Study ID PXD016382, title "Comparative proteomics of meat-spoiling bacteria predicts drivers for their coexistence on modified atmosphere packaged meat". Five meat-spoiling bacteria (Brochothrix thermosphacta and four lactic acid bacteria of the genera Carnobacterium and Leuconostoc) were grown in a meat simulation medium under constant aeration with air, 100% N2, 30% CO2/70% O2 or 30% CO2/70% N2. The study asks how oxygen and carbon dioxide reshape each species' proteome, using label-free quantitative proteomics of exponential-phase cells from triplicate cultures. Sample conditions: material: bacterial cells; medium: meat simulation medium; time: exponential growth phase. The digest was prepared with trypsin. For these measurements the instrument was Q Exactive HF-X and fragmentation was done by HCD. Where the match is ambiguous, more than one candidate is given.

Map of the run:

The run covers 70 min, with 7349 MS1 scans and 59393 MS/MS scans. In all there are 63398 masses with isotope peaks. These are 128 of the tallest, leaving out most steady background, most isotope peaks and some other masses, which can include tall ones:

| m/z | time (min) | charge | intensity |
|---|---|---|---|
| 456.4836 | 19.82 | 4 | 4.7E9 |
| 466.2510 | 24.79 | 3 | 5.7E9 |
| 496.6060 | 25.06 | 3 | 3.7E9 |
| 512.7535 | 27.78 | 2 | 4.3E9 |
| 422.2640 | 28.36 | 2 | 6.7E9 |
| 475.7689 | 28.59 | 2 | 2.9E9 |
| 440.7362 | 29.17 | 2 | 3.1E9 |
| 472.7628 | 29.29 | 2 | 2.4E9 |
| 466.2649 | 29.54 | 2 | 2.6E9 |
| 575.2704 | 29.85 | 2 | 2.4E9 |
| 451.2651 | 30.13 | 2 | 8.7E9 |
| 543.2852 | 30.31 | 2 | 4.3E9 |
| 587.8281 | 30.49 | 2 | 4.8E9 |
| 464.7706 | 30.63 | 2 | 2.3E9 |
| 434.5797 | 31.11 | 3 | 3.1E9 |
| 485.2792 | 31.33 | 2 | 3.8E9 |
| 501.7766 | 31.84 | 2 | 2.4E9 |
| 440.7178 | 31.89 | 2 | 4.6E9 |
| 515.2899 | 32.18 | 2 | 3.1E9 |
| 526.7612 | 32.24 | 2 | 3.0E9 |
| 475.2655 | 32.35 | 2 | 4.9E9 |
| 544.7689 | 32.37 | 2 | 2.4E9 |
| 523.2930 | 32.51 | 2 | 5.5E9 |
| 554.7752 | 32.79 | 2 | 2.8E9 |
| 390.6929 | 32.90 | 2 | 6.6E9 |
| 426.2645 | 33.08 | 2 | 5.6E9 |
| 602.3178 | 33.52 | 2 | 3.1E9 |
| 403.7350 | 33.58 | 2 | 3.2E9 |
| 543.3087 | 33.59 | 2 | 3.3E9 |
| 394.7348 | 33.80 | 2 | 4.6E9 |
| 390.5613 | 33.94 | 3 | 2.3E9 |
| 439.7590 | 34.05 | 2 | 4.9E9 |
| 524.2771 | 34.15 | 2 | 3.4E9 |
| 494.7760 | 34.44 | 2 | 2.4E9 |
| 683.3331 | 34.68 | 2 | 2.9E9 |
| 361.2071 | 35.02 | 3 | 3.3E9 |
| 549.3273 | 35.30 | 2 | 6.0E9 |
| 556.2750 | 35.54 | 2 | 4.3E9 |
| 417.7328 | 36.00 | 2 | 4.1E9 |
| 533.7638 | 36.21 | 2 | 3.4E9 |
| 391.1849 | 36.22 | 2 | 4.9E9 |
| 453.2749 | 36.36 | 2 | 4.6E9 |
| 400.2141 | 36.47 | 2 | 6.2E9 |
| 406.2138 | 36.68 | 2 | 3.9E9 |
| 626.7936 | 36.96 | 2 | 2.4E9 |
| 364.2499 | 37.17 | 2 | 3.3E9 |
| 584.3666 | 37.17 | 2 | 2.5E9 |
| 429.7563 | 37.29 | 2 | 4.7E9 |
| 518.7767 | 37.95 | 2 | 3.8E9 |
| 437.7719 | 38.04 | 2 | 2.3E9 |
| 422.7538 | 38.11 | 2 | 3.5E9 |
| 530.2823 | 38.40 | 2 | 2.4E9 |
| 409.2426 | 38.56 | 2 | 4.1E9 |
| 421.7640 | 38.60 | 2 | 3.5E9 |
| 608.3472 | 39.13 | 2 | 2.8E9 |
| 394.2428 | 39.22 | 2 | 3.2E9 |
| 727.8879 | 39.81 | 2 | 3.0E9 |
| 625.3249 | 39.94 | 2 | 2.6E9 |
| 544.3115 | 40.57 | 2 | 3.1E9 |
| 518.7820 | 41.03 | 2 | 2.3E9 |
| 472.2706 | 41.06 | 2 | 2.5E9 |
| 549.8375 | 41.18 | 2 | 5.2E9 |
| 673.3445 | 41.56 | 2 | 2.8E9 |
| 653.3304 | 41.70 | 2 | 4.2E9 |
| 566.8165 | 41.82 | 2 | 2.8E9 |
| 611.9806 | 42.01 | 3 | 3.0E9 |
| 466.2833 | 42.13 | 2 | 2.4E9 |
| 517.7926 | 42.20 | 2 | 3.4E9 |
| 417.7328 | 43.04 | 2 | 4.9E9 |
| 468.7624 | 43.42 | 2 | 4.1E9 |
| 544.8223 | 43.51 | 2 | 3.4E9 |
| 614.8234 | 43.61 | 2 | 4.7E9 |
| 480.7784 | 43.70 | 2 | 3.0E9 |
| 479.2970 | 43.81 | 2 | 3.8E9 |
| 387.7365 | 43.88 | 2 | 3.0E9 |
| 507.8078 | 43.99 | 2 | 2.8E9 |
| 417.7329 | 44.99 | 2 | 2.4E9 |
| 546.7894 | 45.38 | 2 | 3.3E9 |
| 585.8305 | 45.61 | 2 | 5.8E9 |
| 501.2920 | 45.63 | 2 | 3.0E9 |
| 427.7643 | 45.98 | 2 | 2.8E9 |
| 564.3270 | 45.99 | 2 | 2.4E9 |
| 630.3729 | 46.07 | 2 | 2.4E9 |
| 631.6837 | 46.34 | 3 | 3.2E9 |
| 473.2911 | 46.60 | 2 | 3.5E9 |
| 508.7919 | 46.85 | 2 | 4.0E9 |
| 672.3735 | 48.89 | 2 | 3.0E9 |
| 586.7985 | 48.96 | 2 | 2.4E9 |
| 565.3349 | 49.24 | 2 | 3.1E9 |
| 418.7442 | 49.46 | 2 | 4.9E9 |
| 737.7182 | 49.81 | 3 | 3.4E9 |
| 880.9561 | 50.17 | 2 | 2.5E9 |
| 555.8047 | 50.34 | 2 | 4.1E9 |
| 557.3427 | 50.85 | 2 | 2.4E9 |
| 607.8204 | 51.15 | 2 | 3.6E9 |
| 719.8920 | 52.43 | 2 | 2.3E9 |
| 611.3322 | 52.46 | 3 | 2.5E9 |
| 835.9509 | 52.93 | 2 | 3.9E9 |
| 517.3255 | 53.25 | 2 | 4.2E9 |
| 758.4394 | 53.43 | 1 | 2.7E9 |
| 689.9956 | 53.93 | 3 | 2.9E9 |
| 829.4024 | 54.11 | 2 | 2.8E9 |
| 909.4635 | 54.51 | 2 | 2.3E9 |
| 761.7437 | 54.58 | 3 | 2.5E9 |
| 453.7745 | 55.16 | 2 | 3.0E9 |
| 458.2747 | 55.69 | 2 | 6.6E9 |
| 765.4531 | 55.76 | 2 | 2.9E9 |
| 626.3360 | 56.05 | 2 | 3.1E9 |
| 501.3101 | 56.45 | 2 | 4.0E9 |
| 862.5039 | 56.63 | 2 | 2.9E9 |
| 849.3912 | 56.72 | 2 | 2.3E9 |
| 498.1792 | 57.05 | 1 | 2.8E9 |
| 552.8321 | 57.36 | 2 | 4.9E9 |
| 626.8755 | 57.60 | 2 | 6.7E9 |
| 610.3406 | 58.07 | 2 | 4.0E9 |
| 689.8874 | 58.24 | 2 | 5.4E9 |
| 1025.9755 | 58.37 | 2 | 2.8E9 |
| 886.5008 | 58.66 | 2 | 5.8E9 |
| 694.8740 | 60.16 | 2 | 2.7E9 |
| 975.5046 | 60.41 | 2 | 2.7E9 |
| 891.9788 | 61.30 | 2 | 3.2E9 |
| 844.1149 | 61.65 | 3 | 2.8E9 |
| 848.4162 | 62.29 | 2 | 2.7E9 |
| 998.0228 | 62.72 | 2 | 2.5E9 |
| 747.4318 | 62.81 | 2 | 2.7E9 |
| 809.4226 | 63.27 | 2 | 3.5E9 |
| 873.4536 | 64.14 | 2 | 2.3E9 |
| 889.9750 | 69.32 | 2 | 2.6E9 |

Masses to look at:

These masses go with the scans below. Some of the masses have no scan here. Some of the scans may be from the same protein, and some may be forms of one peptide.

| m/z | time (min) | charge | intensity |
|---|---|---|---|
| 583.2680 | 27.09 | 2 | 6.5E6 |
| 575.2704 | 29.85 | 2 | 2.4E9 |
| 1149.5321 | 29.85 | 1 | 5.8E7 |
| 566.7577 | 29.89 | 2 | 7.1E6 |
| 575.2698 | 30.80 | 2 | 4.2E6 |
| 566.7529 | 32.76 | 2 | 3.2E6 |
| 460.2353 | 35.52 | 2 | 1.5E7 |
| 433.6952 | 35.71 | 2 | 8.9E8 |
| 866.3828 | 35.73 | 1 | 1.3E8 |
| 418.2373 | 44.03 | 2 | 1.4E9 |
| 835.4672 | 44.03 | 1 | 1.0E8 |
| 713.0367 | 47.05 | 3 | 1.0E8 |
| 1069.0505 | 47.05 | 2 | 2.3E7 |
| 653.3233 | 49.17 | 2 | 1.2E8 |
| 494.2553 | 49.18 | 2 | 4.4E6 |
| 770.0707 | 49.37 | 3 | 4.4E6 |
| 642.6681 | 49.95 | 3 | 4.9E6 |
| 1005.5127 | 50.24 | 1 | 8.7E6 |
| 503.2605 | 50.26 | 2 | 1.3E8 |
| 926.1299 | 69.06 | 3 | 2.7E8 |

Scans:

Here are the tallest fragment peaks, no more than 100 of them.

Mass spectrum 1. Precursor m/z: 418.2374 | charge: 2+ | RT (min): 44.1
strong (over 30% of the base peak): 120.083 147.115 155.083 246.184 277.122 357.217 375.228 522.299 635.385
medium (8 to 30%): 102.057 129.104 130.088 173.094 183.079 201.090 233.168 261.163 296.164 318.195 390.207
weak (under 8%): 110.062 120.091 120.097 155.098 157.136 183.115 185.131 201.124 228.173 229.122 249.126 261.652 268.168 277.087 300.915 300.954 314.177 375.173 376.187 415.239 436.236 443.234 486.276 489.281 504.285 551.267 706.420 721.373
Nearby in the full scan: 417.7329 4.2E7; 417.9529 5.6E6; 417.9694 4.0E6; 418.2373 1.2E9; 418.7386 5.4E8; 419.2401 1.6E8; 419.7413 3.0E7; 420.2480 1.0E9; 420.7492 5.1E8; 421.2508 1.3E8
Proposed peptides:
1) EALFEVK (99%)
Source protein: Trigger factor (tig, A0ABM9UZM0)
Ions assigned: 102.057: a1, 120.083: F immonium, 129.104: y1-H2O, 130.088: y1-NH3, 147.115: y1, 157.136: internal-AL-CO, 173.094: a2, 183.079: b2-H2O, 185.131: internal-AL, 201.090: b2, 201.124: internal-EV-CO, 228.173: y2-H2O, 229.122: internal-EV, 233.168: internal-LF-CO, 246.184: y2, 249.126: internal-FE-CO, 261.163: internal-LF, 261.652: y4 2+, 277.122: internal-FE, 296.164: b3-H2O, 314.177: b3, 318.195: y5 2+, 357.217: y3-H2O, 375.228: y3, 390.207: internal-LFE, 443.234: b4-H2O, 489.281: internal-LFEV, 504.285: y4-H2O, 522.299: y4, 635.385: y5, 706.420: y6

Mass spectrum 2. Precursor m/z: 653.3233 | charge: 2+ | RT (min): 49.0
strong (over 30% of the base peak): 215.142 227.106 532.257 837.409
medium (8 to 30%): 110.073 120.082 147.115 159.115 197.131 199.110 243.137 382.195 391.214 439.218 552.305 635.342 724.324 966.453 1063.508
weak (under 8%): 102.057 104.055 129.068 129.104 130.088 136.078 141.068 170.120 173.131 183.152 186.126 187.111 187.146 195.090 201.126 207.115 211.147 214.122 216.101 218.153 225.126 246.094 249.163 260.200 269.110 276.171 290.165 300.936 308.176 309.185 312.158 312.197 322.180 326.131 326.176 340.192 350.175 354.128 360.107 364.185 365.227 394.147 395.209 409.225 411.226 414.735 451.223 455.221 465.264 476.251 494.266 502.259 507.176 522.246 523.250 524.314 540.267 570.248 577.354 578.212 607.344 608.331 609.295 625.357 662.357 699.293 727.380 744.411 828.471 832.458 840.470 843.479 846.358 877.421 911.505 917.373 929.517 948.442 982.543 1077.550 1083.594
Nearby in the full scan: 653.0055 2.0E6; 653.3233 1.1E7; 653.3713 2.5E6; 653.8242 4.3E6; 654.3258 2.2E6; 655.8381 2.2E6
Proposed peptides:
1) ELPEIDDEFAK (98%)
Source protein: Trigger factor (tig, A0ABM9UZM0)
Ions assigned: 102.057: a1, 120.082: F immonium, 129.104: y1-H2O, 130.088: y1-NH3, 147.115: y1, 183.152: internal-LP-CO, 199.110: internal-PE-CO, 201.126: y2-NH3, 211.147: internal-LP, 215.142: a2, 218.153: y2, 225.126: b2-H2O, 227.106: internal-PE, 243.137: b2, 312.197: a3, 322.180: b3-H2O, 340.192: b3, 360.107: internal-DDE, 365.227: y3, 451.223: b4-H2O, 455.221: internal-PEID, 494.266: y4, 507.176: internal-DDEF, 523.250: y9-H2O 2+, 532.257: y9 2+, 570.248: internal-PEIDD, 609.295: y5, 699.293: internal-PEIDDE, 724.324: y6, 837.409: y7, 948.442: y8-H2O, 966.453: y8, 1063.508: y9

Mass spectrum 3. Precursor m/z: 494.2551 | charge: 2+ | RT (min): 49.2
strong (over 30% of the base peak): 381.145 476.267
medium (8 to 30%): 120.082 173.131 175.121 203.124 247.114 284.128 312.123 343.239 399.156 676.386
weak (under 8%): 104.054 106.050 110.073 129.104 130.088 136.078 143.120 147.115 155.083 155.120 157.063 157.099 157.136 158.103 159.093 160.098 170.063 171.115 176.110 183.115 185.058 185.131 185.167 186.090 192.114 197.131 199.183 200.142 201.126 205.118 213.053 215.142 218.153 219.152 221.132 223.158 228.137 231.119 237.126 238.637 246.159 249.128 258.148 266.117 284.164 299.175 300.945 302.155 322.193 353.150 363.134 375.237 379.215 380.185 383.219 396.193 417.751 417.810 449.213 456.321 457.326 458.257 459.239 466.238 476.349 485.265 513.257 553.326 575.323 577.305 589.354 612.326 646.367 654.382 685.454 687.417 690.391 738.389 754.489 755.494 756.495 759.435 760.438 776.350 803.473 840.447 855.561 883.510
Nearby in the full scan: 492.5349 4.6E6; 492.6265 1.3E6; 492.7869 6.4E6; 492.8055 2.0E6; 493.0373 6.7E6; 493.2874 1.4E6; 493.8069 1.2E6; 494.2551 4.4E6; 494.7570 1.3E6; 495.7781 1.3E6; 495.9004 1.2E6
Proposed peptides:
1) N[Ammonia-loss]DVSIPGFR (70%)
Source protein: Trigger factor (tig, A0ABM9UZM0), if the peptide is right
Ions assigned: 120.082: F immonium, 155.083: internal-PG, 173.131: internal-SI-CO, 175.121: y1, 183.115: internal-SI-H2O, 185.058: a2, 201.126: internal-SI, 213.053: b2, 238.637: y4 2+, 284.128: a3, 302.155: internal-PGF, 312.123: b3, 322.193: y2, 379.215: y3, 381.145: b4-H2O, 399.156: b4, 458.257: y4-H2O, 459.239: y4-NH3, 476.267: y4, 589.354: y5, 676.386: y6

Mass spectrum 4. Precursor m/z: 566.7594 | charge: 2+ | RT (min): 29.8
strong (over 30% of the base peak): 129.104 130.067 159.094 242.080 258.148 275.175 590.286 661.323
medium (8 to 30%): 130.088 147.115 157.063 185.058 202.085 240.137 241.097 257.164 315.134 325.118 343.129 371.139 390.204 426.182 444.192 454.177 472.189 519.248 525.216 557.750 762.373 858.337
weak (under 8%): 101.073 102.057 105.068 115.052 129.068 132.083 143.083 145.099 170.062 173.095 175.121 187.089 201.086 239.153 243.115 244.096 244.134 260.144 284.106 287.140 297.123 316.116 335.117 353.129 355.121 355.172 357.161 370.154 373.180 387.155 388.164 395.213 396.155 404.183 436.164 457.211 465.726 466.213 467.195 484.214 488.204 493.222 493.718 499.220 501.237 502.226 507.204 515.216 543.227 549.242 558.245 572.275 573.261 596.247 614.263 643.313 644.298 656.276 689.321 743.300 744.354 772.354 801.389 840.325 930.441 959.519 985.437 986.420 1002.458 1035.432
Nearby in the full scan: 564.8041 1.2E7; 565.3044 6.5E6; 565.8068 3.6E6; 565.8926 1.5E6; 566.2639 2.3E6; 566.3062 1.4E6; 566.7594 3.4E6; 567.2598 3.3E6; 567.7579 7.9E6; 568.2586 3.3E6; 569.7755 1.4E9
Proposed peptides:
1) SN[Ammonia-loss]WTAAEDQK (60%)
Source protein: Trigger factor (tig, A0ABM9UZM0), if the peptide is right
Ions assigned: 101.073: Q immonium, 102.057: E immonium, 129.104: y1-H2O, 130.088: y1-NH3, 143.083: internal-AA, 145.099: internal-TA-CO, 147.115: y1, 157.063: a2, 159.094: W immonium, 173.095: internal-TA, 185.058: b2, 244.096: internal-DQ, 244.134: internal-TAA, 257.164: y2-H2O, 258.148: y2-NH3, 275.175: y2, 284.106: internal-N[Ammonia-loss]W, 316.116: internal-AED, 353.129: b3-H2O, 371.139: b3, 373.180: y3-NH3, 387.155: internal-AAED, 390.204: y3, 444.192: a4, 454.177: b4-H2O, 465.726: y8-H2O 2+, 466.213: y8-NH3 2+, 472.189: b4, 501.237: y4-H2O, 519.248: y4, 525.216: b5-H2O, 543.227: b5, 557.750: parent-H2O 2+, 558.245: parent-NH3 2+, 572.275: y5-H2O, 573.261: y5-NH3, 590.286: y5, 614.263: b6, 643.313: y6-H2O, 644.298: y6-NH3, 661.323: y6, 762.373: y7, 840.325: b8-H2O, 858.337: b8, 930.441: y8-H2O

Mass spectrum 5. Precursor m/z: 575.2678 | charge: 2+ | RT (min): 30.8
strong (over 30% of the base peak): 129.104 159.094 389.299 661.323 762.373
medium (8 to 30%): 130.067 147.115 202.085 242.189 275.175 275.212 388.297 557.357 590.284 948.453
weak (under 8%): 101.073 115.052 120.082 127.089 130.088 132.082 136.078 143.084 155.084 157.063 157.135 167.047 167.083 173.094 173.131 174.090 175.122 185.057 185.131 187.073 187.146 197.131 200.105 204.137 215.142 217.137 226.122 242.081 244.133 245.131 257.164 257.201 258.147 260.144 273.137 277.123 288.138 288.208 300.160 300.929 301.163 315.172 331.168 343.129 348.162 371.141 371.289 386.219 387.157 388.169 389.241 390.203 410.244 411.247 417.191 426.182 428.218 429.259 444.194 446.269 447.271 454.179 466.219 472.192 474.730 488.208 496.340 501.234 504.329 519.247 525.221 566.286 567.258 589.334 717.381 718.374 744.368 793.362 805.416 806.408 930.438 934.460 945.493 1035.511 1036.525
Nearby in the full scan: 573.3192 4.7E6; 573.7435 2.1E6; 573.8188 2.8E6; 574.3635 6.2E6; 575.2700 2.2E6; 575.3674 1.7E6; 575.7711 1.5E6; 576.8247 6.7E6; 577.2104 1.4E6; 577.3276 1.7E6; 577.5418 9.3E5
Proposed peptides:
1) SNWTAAEDQK (99%)
Source protein: Trigger factor (tig, A0ABM9UZM0)
Ions assigned: 101.073: Q immonium, 129.104: y1-H2O, 130.088: y1-NH3, 147.115: y1, 159.094: W immonium, 174.090: a2, 185.057: b2-NH3, 202.085: b2, 226.122: internal-TAA-H2O, 244.133: internal-TAA, 257.164: y2-H2O, 258.147: y2-NH3, 275.175: y2, 331.168: y6 2+, 371.141: b3-NH3, 387.157: internal-AAED, 388.169: b3, 390.203: y3, 466.219: y8-NH3 2+, 472.192: b4-NH3, 474.730: y8 2+, 501.234: y4-H2O, 519.247: y4, 590.284: y5, 661.323: y6, 744.368: y7-H2O, 762.373: y7, 930.438: y8-H2O, 948.453: y8

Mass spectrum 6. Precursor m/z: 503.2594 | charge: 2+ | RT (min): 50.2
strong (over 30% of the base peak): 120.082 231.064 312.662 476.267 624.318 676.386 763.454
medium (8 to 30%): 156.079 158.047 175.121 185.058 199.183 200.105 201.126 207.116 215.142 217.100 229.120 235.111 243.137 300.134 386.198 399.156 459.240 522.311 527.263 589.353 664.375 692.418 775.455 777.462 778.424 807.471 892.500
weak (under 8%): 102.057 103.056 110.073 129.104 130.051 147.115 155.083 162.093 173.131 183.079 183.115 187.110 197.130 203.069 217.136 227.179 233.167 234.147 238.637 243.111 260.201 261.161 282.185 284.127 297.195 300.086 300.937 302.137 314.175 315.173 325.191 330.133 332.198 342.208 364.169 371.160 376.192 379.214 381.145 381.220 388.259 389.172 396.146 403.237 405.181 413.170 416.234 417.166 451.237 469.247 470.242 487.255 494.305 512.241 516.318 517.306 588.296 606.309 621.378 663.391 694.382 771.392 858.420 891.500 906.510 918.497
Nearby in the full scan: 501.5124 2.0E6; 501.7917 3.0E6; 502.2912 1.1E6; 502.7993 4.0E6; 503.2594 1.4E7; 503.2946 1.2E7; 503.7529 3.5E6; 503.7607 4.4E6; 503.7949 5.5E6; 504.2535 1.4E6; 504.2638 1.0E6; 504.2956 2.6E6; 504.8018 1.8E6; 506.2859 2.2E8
Proposed peptides:
1) N[Deamidated]DVSIPGFR (99%)
Source protein: Trigger factor (tig, A0ABM9UZM0)
Ions assigned: 120.082: F immonium, 155.083: internal-PG, 173.131: internal-SI-CO, 175.121: y1, 183.115: internal-SI-H2O, 187.110: internal-VS, 201.126: internal-SI, 203.069: a2, 231.064: b2, 238.637: y4 2+, 302.137: a3, 330.133: b3, 379.214: y3, 389.172: a4, 399.156: b4-H2O, 417.166: b4, 459.240: y4-NH3, 476.267: y4, 512.241: b5-H2O, 589.353: y5, 676.386: y6, 775.455: y7

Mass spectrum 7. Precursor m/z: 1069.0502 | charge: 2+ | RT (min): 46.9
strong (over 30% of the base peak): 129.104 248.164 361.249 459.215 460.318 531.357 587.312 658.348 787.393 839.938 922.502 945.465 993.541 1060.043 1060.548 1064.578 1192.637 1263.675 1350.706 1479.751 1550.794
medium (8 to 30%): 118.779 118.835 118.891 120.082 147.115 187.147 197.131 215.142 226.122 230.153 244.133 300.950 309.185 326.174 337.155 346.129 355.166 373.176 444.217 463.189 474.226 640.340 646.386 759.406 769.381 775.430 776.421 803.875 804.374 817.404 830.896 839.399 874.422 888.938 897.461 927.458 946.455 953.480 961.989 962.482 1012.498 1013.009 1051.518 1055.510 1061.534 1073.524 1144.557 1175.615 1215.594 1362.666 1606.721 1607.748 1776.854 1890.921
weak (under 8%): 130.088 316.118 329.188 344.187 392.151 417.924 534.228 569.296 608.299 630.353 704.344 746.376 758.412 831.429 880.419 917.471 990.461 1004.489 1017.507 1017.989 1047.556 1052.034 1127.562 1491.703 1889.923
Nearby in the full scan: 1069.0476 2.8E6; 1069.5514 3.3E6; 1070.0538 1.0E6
Proposed peptides:
1) LTEDKAESAQAAFEDAVITK (99%)
Source protein: Trigger factor (tig, A0ABM9UZM0)
Ions assigned: 120.082: F immonium, 129.104: y1-H2O, 130.088: y1-NH3, 147.115: y1, 187.147: a2, 197.131: b2-H2O, 215.142: b2, 230.153: y2-H2O, 244.133: internal-DK, 248.164: y2, 316.118: internal-EDA, 326.174: b3-H2O, 329.188: internal-KAE, 344.187: b3, 346.129: internal-TED, 355.166: internal-EDK-H2O, 361.249: y3, 373.176: internal-EDK, 392.151: internal-FED, 444.217: internal-EDKA, 459.215: b4, 460.318: y4, 463.189: internal-AFED, 474.226: internal-TEDK, 531.357: y5, 569.296: b5-H2O, 587.312: b5, 608.299: b12 2+, 630.353: a6, 640.340: b6-H2O, 646.386: y6, 658.348: b6, 769.381: b7-H2O, 775.430: y7, 787.393: b7, 803.875: b15 2+, 804.374: b15 2+ 13C, 831.429: y16-NH3 2+, 839.399: b16 2+, 839.938: y16 2+, 874.422: b8, 880.419: b17-NH3 2+, 888.938: y17-NH3 2+, 897.461: y17 2+, 917.471: a9, 922.502: y8, 927.458: b9-H2O, 945.465: b9, 953.480: y18-NH3 2+, 961.989: y18 2+, 993.541: y9, 1012.498: y19 2+, 1013.009: y19 2+ 13C, 1047.556: y10-NH3, 1055.510: b10-H2O, 1060.043: parent-H2O 2+, 1060.548: parent-NH3 2+, 1064.578: y10, 1073.524: b10, 1144.557: b11, 1175.615: y11-NH3, 1192.637: y11, 1215.594: b12, 1263.675: y12, 1350.706: y13, 1362.666: b13, 1479.751: y14, 1491.703: b14, 1550.794: y15, 1776.854: b17, 1889.923: b18, 1890.921: b18 13C

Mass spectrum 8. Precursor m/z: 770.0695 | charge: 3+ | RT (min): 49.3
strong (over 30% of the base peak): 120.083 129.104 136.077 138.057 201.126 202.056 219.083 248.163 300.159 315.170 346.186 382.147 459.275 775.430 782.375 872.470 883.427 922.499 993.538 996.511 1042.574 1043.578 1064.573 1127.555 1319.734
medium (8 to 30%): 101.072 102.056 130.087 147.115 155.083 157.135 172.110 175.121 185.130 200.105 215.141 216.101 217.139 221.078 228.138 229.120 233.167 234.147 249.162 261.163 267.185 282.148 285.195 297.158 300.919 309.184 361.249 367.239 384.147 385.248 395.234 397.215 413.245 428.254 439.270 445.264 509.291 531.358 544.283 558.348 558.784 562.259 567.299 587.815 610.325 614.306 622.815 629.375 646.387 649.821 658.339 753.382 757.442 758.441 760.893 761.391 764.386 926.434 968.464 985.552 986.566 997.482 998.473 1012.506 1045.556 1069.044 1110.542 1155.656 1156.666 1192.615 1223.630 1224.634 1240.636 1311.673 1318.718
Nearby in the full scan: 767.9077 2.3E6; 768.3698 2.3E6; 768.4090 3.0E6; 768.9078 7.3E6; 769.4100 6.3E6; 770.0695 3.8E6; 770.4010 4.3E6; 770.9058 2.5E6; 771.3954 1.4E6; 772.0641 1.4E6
Relative to scan 7, this peptide measures about 171.10 Da heavier. Recurring here: that scan's y3, y5, y6, y7, y8, y9, y10 and y19 2+.
Proposed peptides:
1) [Carbamyl]-KLTEDKAESAQAAFEDAVITK (90%)
Source protein: Trigger factor (tig, A0ABM9UZM0)
Ions assigned: 101.072: Q immonium, 102.056: E immonium, 120.083: F immonium, 129.104: y1-H2O, 130.087: y1-NH3, 147.115: y1, 172.110: b1, 248.163: y2, 267.185: b2-H2O, 285.195: b2, 315.170: internal-DKA, 361.249: y3, 385.248: internal-AVIT, 531.358: y5, 558.784: b10 2+, 587.815: y11-H2O 2+, 614.306: b11-NH3 2+, 622.815: b11 2+, 646.387: y6, 649.821: b12-NH3 2+, 658.339: b12 2+, 764.386: parent-NH3 3+, 775.430: y7, 922.499: y8, 993.538: y9, 1012.506: y19 2+, 1064.573: y10, 1069.044: y20 2+

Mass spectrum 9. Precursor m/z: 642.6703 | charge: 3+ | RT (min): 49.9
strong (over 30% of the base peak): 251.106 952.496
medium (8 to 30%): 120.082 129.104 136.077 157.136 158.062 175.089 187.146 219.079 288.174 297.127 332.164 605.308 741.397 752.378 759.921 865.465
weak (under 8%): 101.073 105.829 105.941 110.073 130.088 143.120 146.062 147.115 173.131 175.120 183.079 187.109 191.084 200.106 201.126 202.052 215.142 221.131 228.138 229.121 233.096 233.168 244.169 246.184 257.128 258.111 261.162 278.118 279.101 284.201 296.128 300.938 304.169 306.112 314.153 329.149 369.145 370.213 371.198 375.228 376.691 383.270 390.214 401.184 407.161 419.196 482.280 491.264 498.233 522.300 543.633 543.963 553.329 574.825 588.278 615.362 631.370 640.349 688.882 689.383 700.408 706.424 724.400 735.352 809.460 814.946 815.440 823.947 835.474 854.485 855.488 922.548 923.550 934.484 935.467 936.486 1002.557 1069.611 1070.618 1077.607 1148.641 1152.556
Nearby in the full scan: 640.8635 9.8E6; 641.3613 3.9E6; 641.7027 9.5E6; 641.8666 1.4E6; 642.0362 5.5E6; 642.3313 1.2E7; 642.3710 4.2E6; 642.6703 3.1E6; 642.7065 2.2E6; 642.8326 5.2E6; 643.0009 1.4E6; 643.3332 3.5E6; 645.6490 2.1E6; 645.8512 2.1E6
Proposed peptides:
1) DYQAADLANKEALFEVK picked at isotope +1 (99%)
Source protein: Trigger factor (tig, A0ABM9UZM0)
Ions assigned: 101.073: Q immonium, 120.082: F immonium, 129.104: y1-H2O, 130.088: y1-NH3, 136.077: Y immonium, 147.115: y1, 246.184: y2, 251.106: a2, 258.111: internal-AAD, 279.101: b2, 371.198: internal-AADL, 375.228: y3, 407.161: b3, 482.280: y8 2+, 522.300: y4, 574.825: y10 2+, 631.370: y11 2+, 688.882: y12 2+, 689.383: y12 2+ 13C, 706.424: y6, 724.400: y13 2+, 759.921: y14 2+, 814.946: y15-H2O 2+, 815.440: y15-NH3 2+, 823.947: y15 2+, 835.474: y7, 1077.607: y9, 1148.641: y10

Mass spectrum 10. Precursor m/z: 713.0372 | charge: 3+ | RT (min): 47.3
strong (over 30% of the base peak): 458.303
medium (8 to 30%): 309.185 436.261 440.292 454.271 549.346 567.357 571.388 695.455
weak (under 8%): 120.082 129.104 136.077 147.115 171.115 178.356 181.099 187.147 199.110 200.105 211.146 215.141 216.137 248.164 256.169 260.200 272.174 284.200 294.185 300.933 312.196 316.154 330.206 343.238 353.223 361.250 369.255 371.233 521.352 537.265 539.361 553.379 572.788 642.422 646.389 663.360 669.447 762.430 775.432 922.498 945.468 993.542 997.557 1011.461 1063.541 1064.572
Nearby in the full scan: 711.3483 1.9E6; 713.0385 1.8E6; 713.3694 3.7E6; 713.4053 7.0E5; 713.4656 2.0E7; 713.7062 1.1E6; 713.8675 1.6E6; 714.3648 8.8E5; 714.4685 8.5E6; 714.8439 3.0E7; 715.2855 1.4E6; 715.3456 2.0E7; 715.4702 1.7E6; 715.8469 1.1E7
Same neutral mass as scan 7, in a different charge state and at about the same time. The peaks in common include scan 7's y1, y2, y3, y6, y7, y8, y9 and y10.
Proposed peptides:
1) LTEDKAESAQAAFEDAVITK (90%)
Source protein: Trigger factor (tig, A0ABM9UZM0)
Ions assigned: 120.082: F immonium, 129.104: y1-H2O, 147.115: y1, 187.147: a2, 215.141: b2, 248.164: y2, 343.238: y3-H2O, 361.250: y3, 537.265: b10 2+, 572.788: b11 2+, 646.389: y6, 775.432: y7, 922.498: y8, 945.468: b9, 993.542: y9, 1064.572: y10

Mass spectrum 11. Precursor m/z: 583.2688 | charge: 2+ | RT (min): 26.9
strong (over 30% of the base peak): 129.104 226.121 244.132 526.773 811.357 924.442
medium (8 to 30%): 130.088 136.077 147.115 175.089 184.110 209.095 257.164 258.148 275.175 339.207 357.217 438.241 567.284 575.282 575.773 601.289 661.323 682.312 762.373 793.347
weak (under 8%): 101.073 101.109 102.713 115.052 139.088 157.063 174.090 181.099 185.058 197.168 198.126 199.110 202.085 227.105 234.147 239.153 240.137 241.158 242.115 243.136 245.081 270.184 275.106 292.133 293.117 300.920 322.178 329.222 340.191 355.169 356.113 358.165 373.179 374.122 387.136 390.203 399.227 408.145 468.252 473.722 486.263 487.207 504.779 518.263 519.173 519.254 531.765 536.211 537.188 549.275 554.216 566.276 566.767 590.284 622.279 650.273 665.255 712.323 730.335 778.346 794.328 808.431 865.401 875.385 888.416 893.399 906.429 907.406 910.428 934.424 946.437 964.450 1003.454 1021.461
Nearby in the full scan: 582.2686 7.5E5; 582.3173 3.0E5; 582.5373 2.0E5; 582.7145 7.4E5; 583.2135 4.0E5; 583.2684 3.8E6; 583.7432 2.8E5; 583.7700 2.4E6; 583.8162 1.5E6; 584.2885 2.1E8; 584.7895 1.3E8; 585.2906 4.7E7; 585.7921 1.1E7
Proposed peptides:
1) SNW[Oxidation]TAAEDQK (40%)
Source protein: Trigger factor (tig, A0ABM9UZM0), if the peptide is right
Ions assigned: 101.073: Q immonium, 101.109: K immonium, 129.104: y1-H2O, 130.088: y1-NH3, 147.115: y1, 174.090: a2, 185.058: b2-NH3, 202.085: b2, 257.164: y2-H2O, 258.148: y2-NH3, 275.175: y2, 373.179: y3-NH3, 387.136: b3-NH3, 390.203: y3, 473.722: y8-H2O 2+, 590.284: y5, 661.323: y6, 762.373: y7, 946.437: y8-H2O, 964.450: y8

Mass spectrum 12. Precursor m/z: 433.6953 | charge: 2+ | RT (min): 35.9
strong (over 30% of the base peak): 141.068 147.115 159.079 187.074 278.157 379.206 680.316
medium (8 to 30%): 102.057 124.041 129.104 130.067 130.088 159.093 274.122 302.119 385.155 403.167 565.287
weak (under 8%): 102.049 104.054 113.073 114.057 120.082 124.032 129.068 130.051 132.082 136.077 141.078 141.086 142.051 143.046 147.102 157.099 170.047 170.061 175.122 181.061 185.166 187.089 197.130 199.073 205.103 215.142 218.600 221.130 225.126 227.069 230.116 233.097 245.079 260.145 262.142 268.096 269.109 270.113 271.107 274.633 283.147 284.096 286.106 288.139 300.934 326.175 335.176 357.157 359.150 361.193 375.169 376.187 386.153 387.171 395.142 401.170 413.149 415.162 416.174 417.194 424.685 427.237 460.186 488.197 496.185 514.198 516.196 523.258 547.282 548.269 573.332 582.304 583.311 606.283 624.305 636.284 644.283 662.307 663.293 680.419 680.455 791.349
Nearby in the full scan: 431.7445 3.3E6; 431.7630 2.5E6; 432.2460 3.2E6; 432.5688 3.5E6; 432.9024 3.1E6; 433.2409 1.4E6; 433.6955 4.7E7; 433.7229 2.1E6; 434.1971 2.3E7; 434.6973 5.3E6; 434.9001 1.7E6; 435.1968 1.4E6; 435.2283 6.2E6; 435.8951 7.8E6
Proposed peptides:
1) GEDWTMK (99%)
Source protein: Trigger factor (tig, A0ABM9UZM0)
Ions assigned: 102.057: E immonium, 104.054: M immonium, 129.104: y1-H2O, 130.088: y1-NH3, 147.115: y1, 159.079: a2, 159.093: W immonium, 187.074: b2, 205.103: internal-TM-CO, 227.069: internal-ED-H2O, 233.097: internal-TM, 245.079: internal-ED, 260.145: y2-H2O, 274.122: internal-DW-CO, 274.633: y4-NH3 2+, 278.157: y2, 283.147: y4 2+, 288.139: internal-WT, 302.119: internal-DW, 361.193: y3-H2O, 379.206: y3, 385.155: internal-DWT-H2O, 403.167: internal-DWT, 424.685: parent-H2O 2+, 547.282: y4-H2O, 565.287: y4, 662.307: y5-H2O, 663.293: y5-NH3, 680.316: y5, 791.349: y6-H2O

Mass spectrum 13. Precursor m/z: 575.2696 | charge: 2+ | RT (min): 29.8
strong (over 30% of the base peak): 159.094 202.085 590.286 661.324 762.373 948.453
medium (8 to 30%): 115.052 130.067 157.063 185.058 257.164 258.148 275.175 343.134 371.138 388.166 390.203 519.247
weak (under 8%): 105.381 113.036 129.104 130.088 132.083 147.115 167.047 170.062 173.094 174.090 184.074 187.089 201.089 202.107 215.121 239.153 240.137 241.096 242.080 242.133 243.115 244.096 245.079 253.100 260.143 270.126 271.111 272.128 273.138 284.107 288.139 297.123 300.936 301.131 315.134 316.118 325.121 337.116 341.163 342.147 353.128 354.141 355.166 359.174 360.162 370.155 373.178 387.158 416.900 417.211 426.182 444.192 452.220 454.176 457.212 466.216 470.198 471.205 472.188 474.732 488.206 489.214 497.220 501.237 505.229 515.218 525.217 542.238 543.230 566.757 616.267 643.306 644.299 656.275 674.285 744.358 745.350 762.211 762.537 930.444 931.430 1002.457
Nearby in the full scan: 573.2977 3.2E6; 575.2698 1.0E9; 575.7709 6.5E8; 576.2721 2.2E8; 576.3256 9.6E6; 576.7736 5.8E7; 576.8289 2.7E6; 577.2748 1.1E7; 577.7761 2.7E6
The same precursor as scan 5. Recurring here: that scan's y2, y3, y4, y5, y6, y7, y8 and y8 2+.
Proposed peptides:
1) SNWTAAEDQK (99%)
Source protein: Trigger factor (tig, A0ABM9UZM0)
Ions assigned: 129.104: y1-H2O, 130.088: y1-NH3, 147.115: y1, 159.094: W immonium, 173.094: internal-TA, 174.090: a2, 184.074: b2-H2O, 185.058: b2-NH3, 201.089: internal-AE, 202.085: b2, 244.096: internal-DQ, 245.079: internal-ED, 257.164: y2-H2O, 258.148: y2-NH3, 260.143: internal-WT-CO, 270.126: internal-WT-H2O, 272.128: internal-AAE, 273.138: internal-NW-CO, 275.175: y2, 288.139: internal-WT, 301.131: internal-NW, 316.118: internal-AED, 341.163: internal-WTA-H2O, 359.174: internal-WTA, 370.155: b3-H2O, 371.138: b3-NH3, 373.178: y3-NH3, 387.158: internal-AAED, 388.166: b3, 390.203: y3, 466.216: y8-NH3 2+, 471.205: b4-H2O, 472.188: b4-NH3, 474.732: y8 2+, 489.214: b4, 501.237: y4-H2O, 519.247: y4, 542.238: b5-H2O, 543.230: b5-NH3, 566.757: parent-NH3 2+, 590.286: y5, 644.299: y6-NH3, 661.324: y6, 744.358: y7-H2O, 745.350: y7-NH3, 762.373: y7, 930.444: y8-H2O, 931.430: y8-NH3, 948.453: y8

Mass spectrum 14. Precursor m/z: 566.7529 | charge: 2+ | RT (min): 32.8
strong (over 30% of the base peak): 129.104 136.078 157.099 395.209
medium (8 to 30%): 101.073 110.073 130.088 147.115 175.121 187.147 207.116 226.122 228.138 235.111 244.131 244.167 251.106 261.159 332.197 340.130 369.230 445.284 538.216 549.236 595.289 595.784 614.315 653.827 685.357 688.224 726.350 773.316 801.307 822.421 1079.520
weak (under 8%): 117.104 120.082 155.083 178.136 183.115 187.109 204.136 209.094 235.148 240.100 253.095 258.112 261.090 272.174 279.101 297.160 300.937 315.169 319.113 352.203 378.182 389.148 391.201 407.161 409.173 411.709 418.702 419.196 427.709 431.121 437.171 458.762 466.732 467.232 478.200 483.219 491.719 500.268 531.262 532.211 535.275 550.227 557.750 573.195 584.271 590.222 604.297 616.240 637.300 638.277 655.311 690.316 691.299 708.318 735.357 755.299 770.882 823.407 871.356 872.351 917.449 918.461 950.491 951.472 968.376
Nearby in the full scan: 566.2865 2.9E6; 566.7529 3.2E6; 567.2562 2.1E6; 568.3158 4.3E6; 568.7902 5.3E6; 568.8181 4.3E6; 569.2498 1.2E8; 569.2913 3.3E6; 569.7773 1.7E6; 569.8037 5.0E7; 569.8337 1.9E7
Proposed peptides:
1) DYQAADLANK plus an aluminium ion in place of three protons (+23.958 Da), site not determined (90%)
Source protein: Trigger factor (tig, A0ABM9UZM0)
Ions assigned: 101.073: Q immonium, 129.104: y1-H2O, 130.088: y1-NH3, 136.078: Y immonium, 147.115: y1, 244.131: y2-NH3, 251.106: a2, 261.090: b2-H2O, 261.159: y2, 279.101: b2, 315.169: y3-NH3, 332.197: y3, 389.148: b3-H2O, 407.161: b3, 418.702: y8-H2O 2+, 419.196: y8-NH3 2+, 427.709: y8 2+, 445.284: y4, 478.200: b4, 532.211: b5-NH3, 549.236: b5, 557.750: parent-H2O 2+, 584.271: y5, 637.300: y6-H2O, 638.277: y6-NH3, 655.311: y6, 688.224: b6, 726.350: y7, 773.316: a7, 801.307: b7, 872.351: b8, 968.376: b9-H2O

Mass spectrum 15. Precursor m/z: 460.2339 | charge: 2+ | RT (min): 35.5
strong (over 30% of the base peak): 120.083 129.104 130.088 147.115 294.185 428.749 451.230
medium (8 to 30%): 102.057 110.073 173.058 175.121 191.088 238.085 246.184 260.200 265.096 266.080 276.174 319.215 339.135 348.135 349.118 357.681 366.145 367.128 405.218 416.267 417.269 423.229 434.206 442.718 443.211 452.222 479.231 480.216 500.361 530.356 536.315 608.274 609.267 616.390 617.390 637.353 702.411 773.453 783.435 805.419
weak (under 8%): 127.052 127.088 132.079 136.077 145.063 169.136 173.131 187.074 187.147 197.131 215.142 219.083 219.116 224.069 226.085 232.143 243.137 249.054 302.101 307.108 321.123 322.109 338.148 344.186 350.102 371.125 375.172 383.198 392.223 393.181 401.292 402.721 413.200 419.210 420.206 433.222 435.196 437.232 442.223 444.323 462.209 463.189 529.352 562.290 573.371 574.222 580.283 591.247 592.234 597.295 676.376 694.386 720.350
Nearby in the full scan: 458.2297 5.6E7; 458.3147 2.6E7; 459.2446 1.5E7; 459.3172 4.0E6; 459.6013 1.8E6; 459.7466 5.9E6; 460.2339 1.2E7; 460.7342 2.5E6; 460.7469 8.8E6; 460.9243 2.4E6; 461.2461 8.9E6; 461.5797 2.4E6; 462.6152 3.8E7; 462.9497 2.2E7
Proposed peptides:
1) N[Ammonia-loss]QGTLEFK (60%)
2) NQ[Ammonia-loss]GTLEFK (10%)
Source protein: Trigger factor (tig, A0ABM9UZM0), if the peptide is right
Ions assigned, assuming the first: 102.057: E immonium, 120.083: F immonium, 129.104: y1-H2O, 130.088: y1-NH3, 147.115: y1, 187.147: internal-TL-CO, 197.131: internal-TL-H2O, 215.142: internal-TL, 226.085: b2, 243.137: internal-LE, 265.096: b3-H2O, 266.080: b3-NH3, 276.174: y2-H2O, 294.185: y2, 344.186: internal-TLE, 366.145: b4-H2O, 367.128: b4-NH3, 402.721: y7-H2O 2+, 405.218: y3-H2O, 423.229: y3, 451.230: parent-H2O 2+, 479.231: b5-H2O, 480.216: b5-NH3, 536.315: y4, 608.274: b6-H2O, 676.376: y6-H2O, 694.386: y6, 805.419: y7-NH3

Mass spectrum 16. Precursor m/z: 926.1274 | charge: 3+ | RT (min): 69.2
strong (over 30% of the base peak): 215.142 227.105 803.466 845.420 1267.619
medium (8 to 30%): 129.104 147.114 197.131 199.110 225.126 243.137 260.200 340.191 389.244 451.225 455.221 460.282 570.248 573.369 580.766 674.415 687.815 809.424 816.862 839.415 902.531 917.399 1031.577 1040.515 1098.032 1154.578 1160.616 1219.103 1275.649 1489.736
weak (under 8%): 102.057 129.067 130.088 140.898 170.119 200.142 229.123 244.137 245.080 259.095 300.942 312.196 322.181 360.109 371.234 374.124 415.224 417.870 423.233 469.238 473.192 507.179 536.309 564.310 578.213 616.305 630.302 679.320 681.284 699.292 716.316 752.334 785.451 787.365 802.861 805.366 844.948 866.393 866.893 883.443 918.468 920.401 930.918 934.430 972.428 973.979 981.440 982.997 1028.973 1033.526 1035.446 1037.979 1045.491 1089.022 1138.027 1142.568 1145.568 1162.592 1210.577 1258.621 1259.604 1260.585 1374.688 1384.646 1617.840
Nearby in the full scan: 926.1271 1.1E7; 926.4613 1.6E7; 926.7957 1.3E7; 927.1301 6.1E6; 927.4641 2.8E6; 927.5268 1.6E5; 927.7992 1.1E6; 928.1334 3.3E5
Against scan 2, the neutral mass is about 1470.73 Da heavier. Shared peaks include scan 2's b2, b3 and y1. Moved by the same mass, divided by the ion's charge: that scan's y9 2+ to 1267.619 (y22 2+ here).
Proposed peptides:
1) ELPEIDDEFAKDVDEEVETLAELK (99%)
Source protein: Trigger factor (tig, A0ABM9UZM0)
Ions assigned: 102.057: a1, 129.104: y1-H2O, 130.088: y1-NH3, 147.114: y1, 199.110: internal-PE-CO, 200.142: internal-AK, 215.142: a2, 225.126: b2-H2O, 227.105: internal-PE, 229.123: internal-ID, 243.137: b2, 245.080: internal-DE, 259.095: internal-EE, 260.200: y2, 312.196: a3, 322.181: b3-H2O, 340.191: b3, 360.109: internal-DDE, 371.234: y3-H2O, 374.124: internal-DEE, 389.244: y3, 415.224: internal-ETLA, 451.225: b4-H2O, 455.221: internal-PEID, 460.282: y4, 469.238: b4, 473.192: internal-EIDD, 507.179: internal-DDEF, 564.310: b5-H2O, 570.248: internal-PEIDD, 573.369: y5, 674.415: y6, 699.292: internal-PEIDDE, 785.451: y7-H2O, 803.466: y7, 809.424: y14 2+, 844.948: y15 2+, 845.420: y22 3+, 902.531: y8, 918.468: y16 2+, 982.997: y17 2+, 1031.577: y9, 1040.515: y18 2+, 1089.022: y19-H2O 2+, 1098.032: y19 2+, 1145.568: y20-H2O 2+, 1154.578: y20 2+, 1160.616: y10, 1210.577: y21-NH3 2+, 1219.103: y21 2+, 1258.621: y11-NH3, 1267.619: y22 2+, 1275.649: y11, 1384.646: b12-H2O, 1489.736: y13, 1617.840: y14

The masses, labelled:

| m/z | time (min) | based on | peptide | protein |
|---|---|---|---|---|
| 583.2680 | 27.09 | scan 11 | SNW[Oxidation]TAAEDQK (only a guess) | tig, if the peptide is right |
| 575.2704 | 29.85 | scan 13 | SNWTAAEDQK | tig |
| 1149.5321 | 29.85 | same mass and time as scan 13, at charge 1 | SNWTAAEDQK | tig |
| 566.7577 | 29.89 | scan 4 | SN[Ammonia-loss]WTAAEDQK (uncertain) | tig, if the peptide is right |
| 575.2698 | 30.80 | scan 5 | SNWTAAEDQK | tig |
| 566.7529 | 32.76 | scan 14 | DYQAADLANK + an aluminium ion in place of three protons (+23.958 Da) (site open) | tig |
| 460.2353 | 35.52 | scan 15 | N[Ammonia-loss]QGTLEFK (uncertain) | tig, if the peptide is right |
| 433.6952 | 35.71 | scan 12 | GEDWTMK | tig |
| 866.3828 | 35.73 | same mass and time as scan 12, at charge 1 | GEDWTMK | tig |
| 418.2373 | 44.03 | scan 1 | EALFEVK | tig |
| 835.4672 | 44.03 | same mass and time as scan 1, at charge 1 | EALFEVK | tig |
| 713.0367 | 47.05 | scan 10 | LTEDKAESAQAAFEDAVITK | tig |
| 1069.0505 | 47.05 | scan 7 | LTEDKAESAQAAFEDAVITK | tig |
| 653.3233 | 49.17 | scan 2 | ELPEIDDEFAK | tig |
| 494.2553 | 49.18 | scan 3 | N[Ammonia-loss]DVSIPGFR (uncertain) | tig, if the peptide is right |
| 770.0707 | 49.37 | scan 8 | [Carbamyl]-KLTEDKAESAQAAFEDAVITK | tig |
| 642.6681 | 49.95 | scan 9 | DYQAADLANKEALFEVK picked at isotope +1 | tig |
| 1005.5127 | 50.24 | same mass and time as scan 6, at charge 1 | N[Deamidated]DVSIPGFR | tig |
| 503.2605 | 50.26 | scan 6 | N[Deamidated]DVSIPGFR | tig |
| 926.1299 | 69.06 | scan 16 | ELPEIDDEFAKDVDEEVETLAELK | tig |

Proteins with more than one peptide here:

- Scans 1, 2, 5, 6, 7, 8, 9, 10, 12, 13, 14 and 16: 10 peptides of Trigger factor (tig, A0ABM9UZM0). These scans cover residues 2-11, 38-46, 102-108, 224-240, 248-271 and 277-297 of its 431 residues. Scans 3, 4, 11 and 15 may belong here too.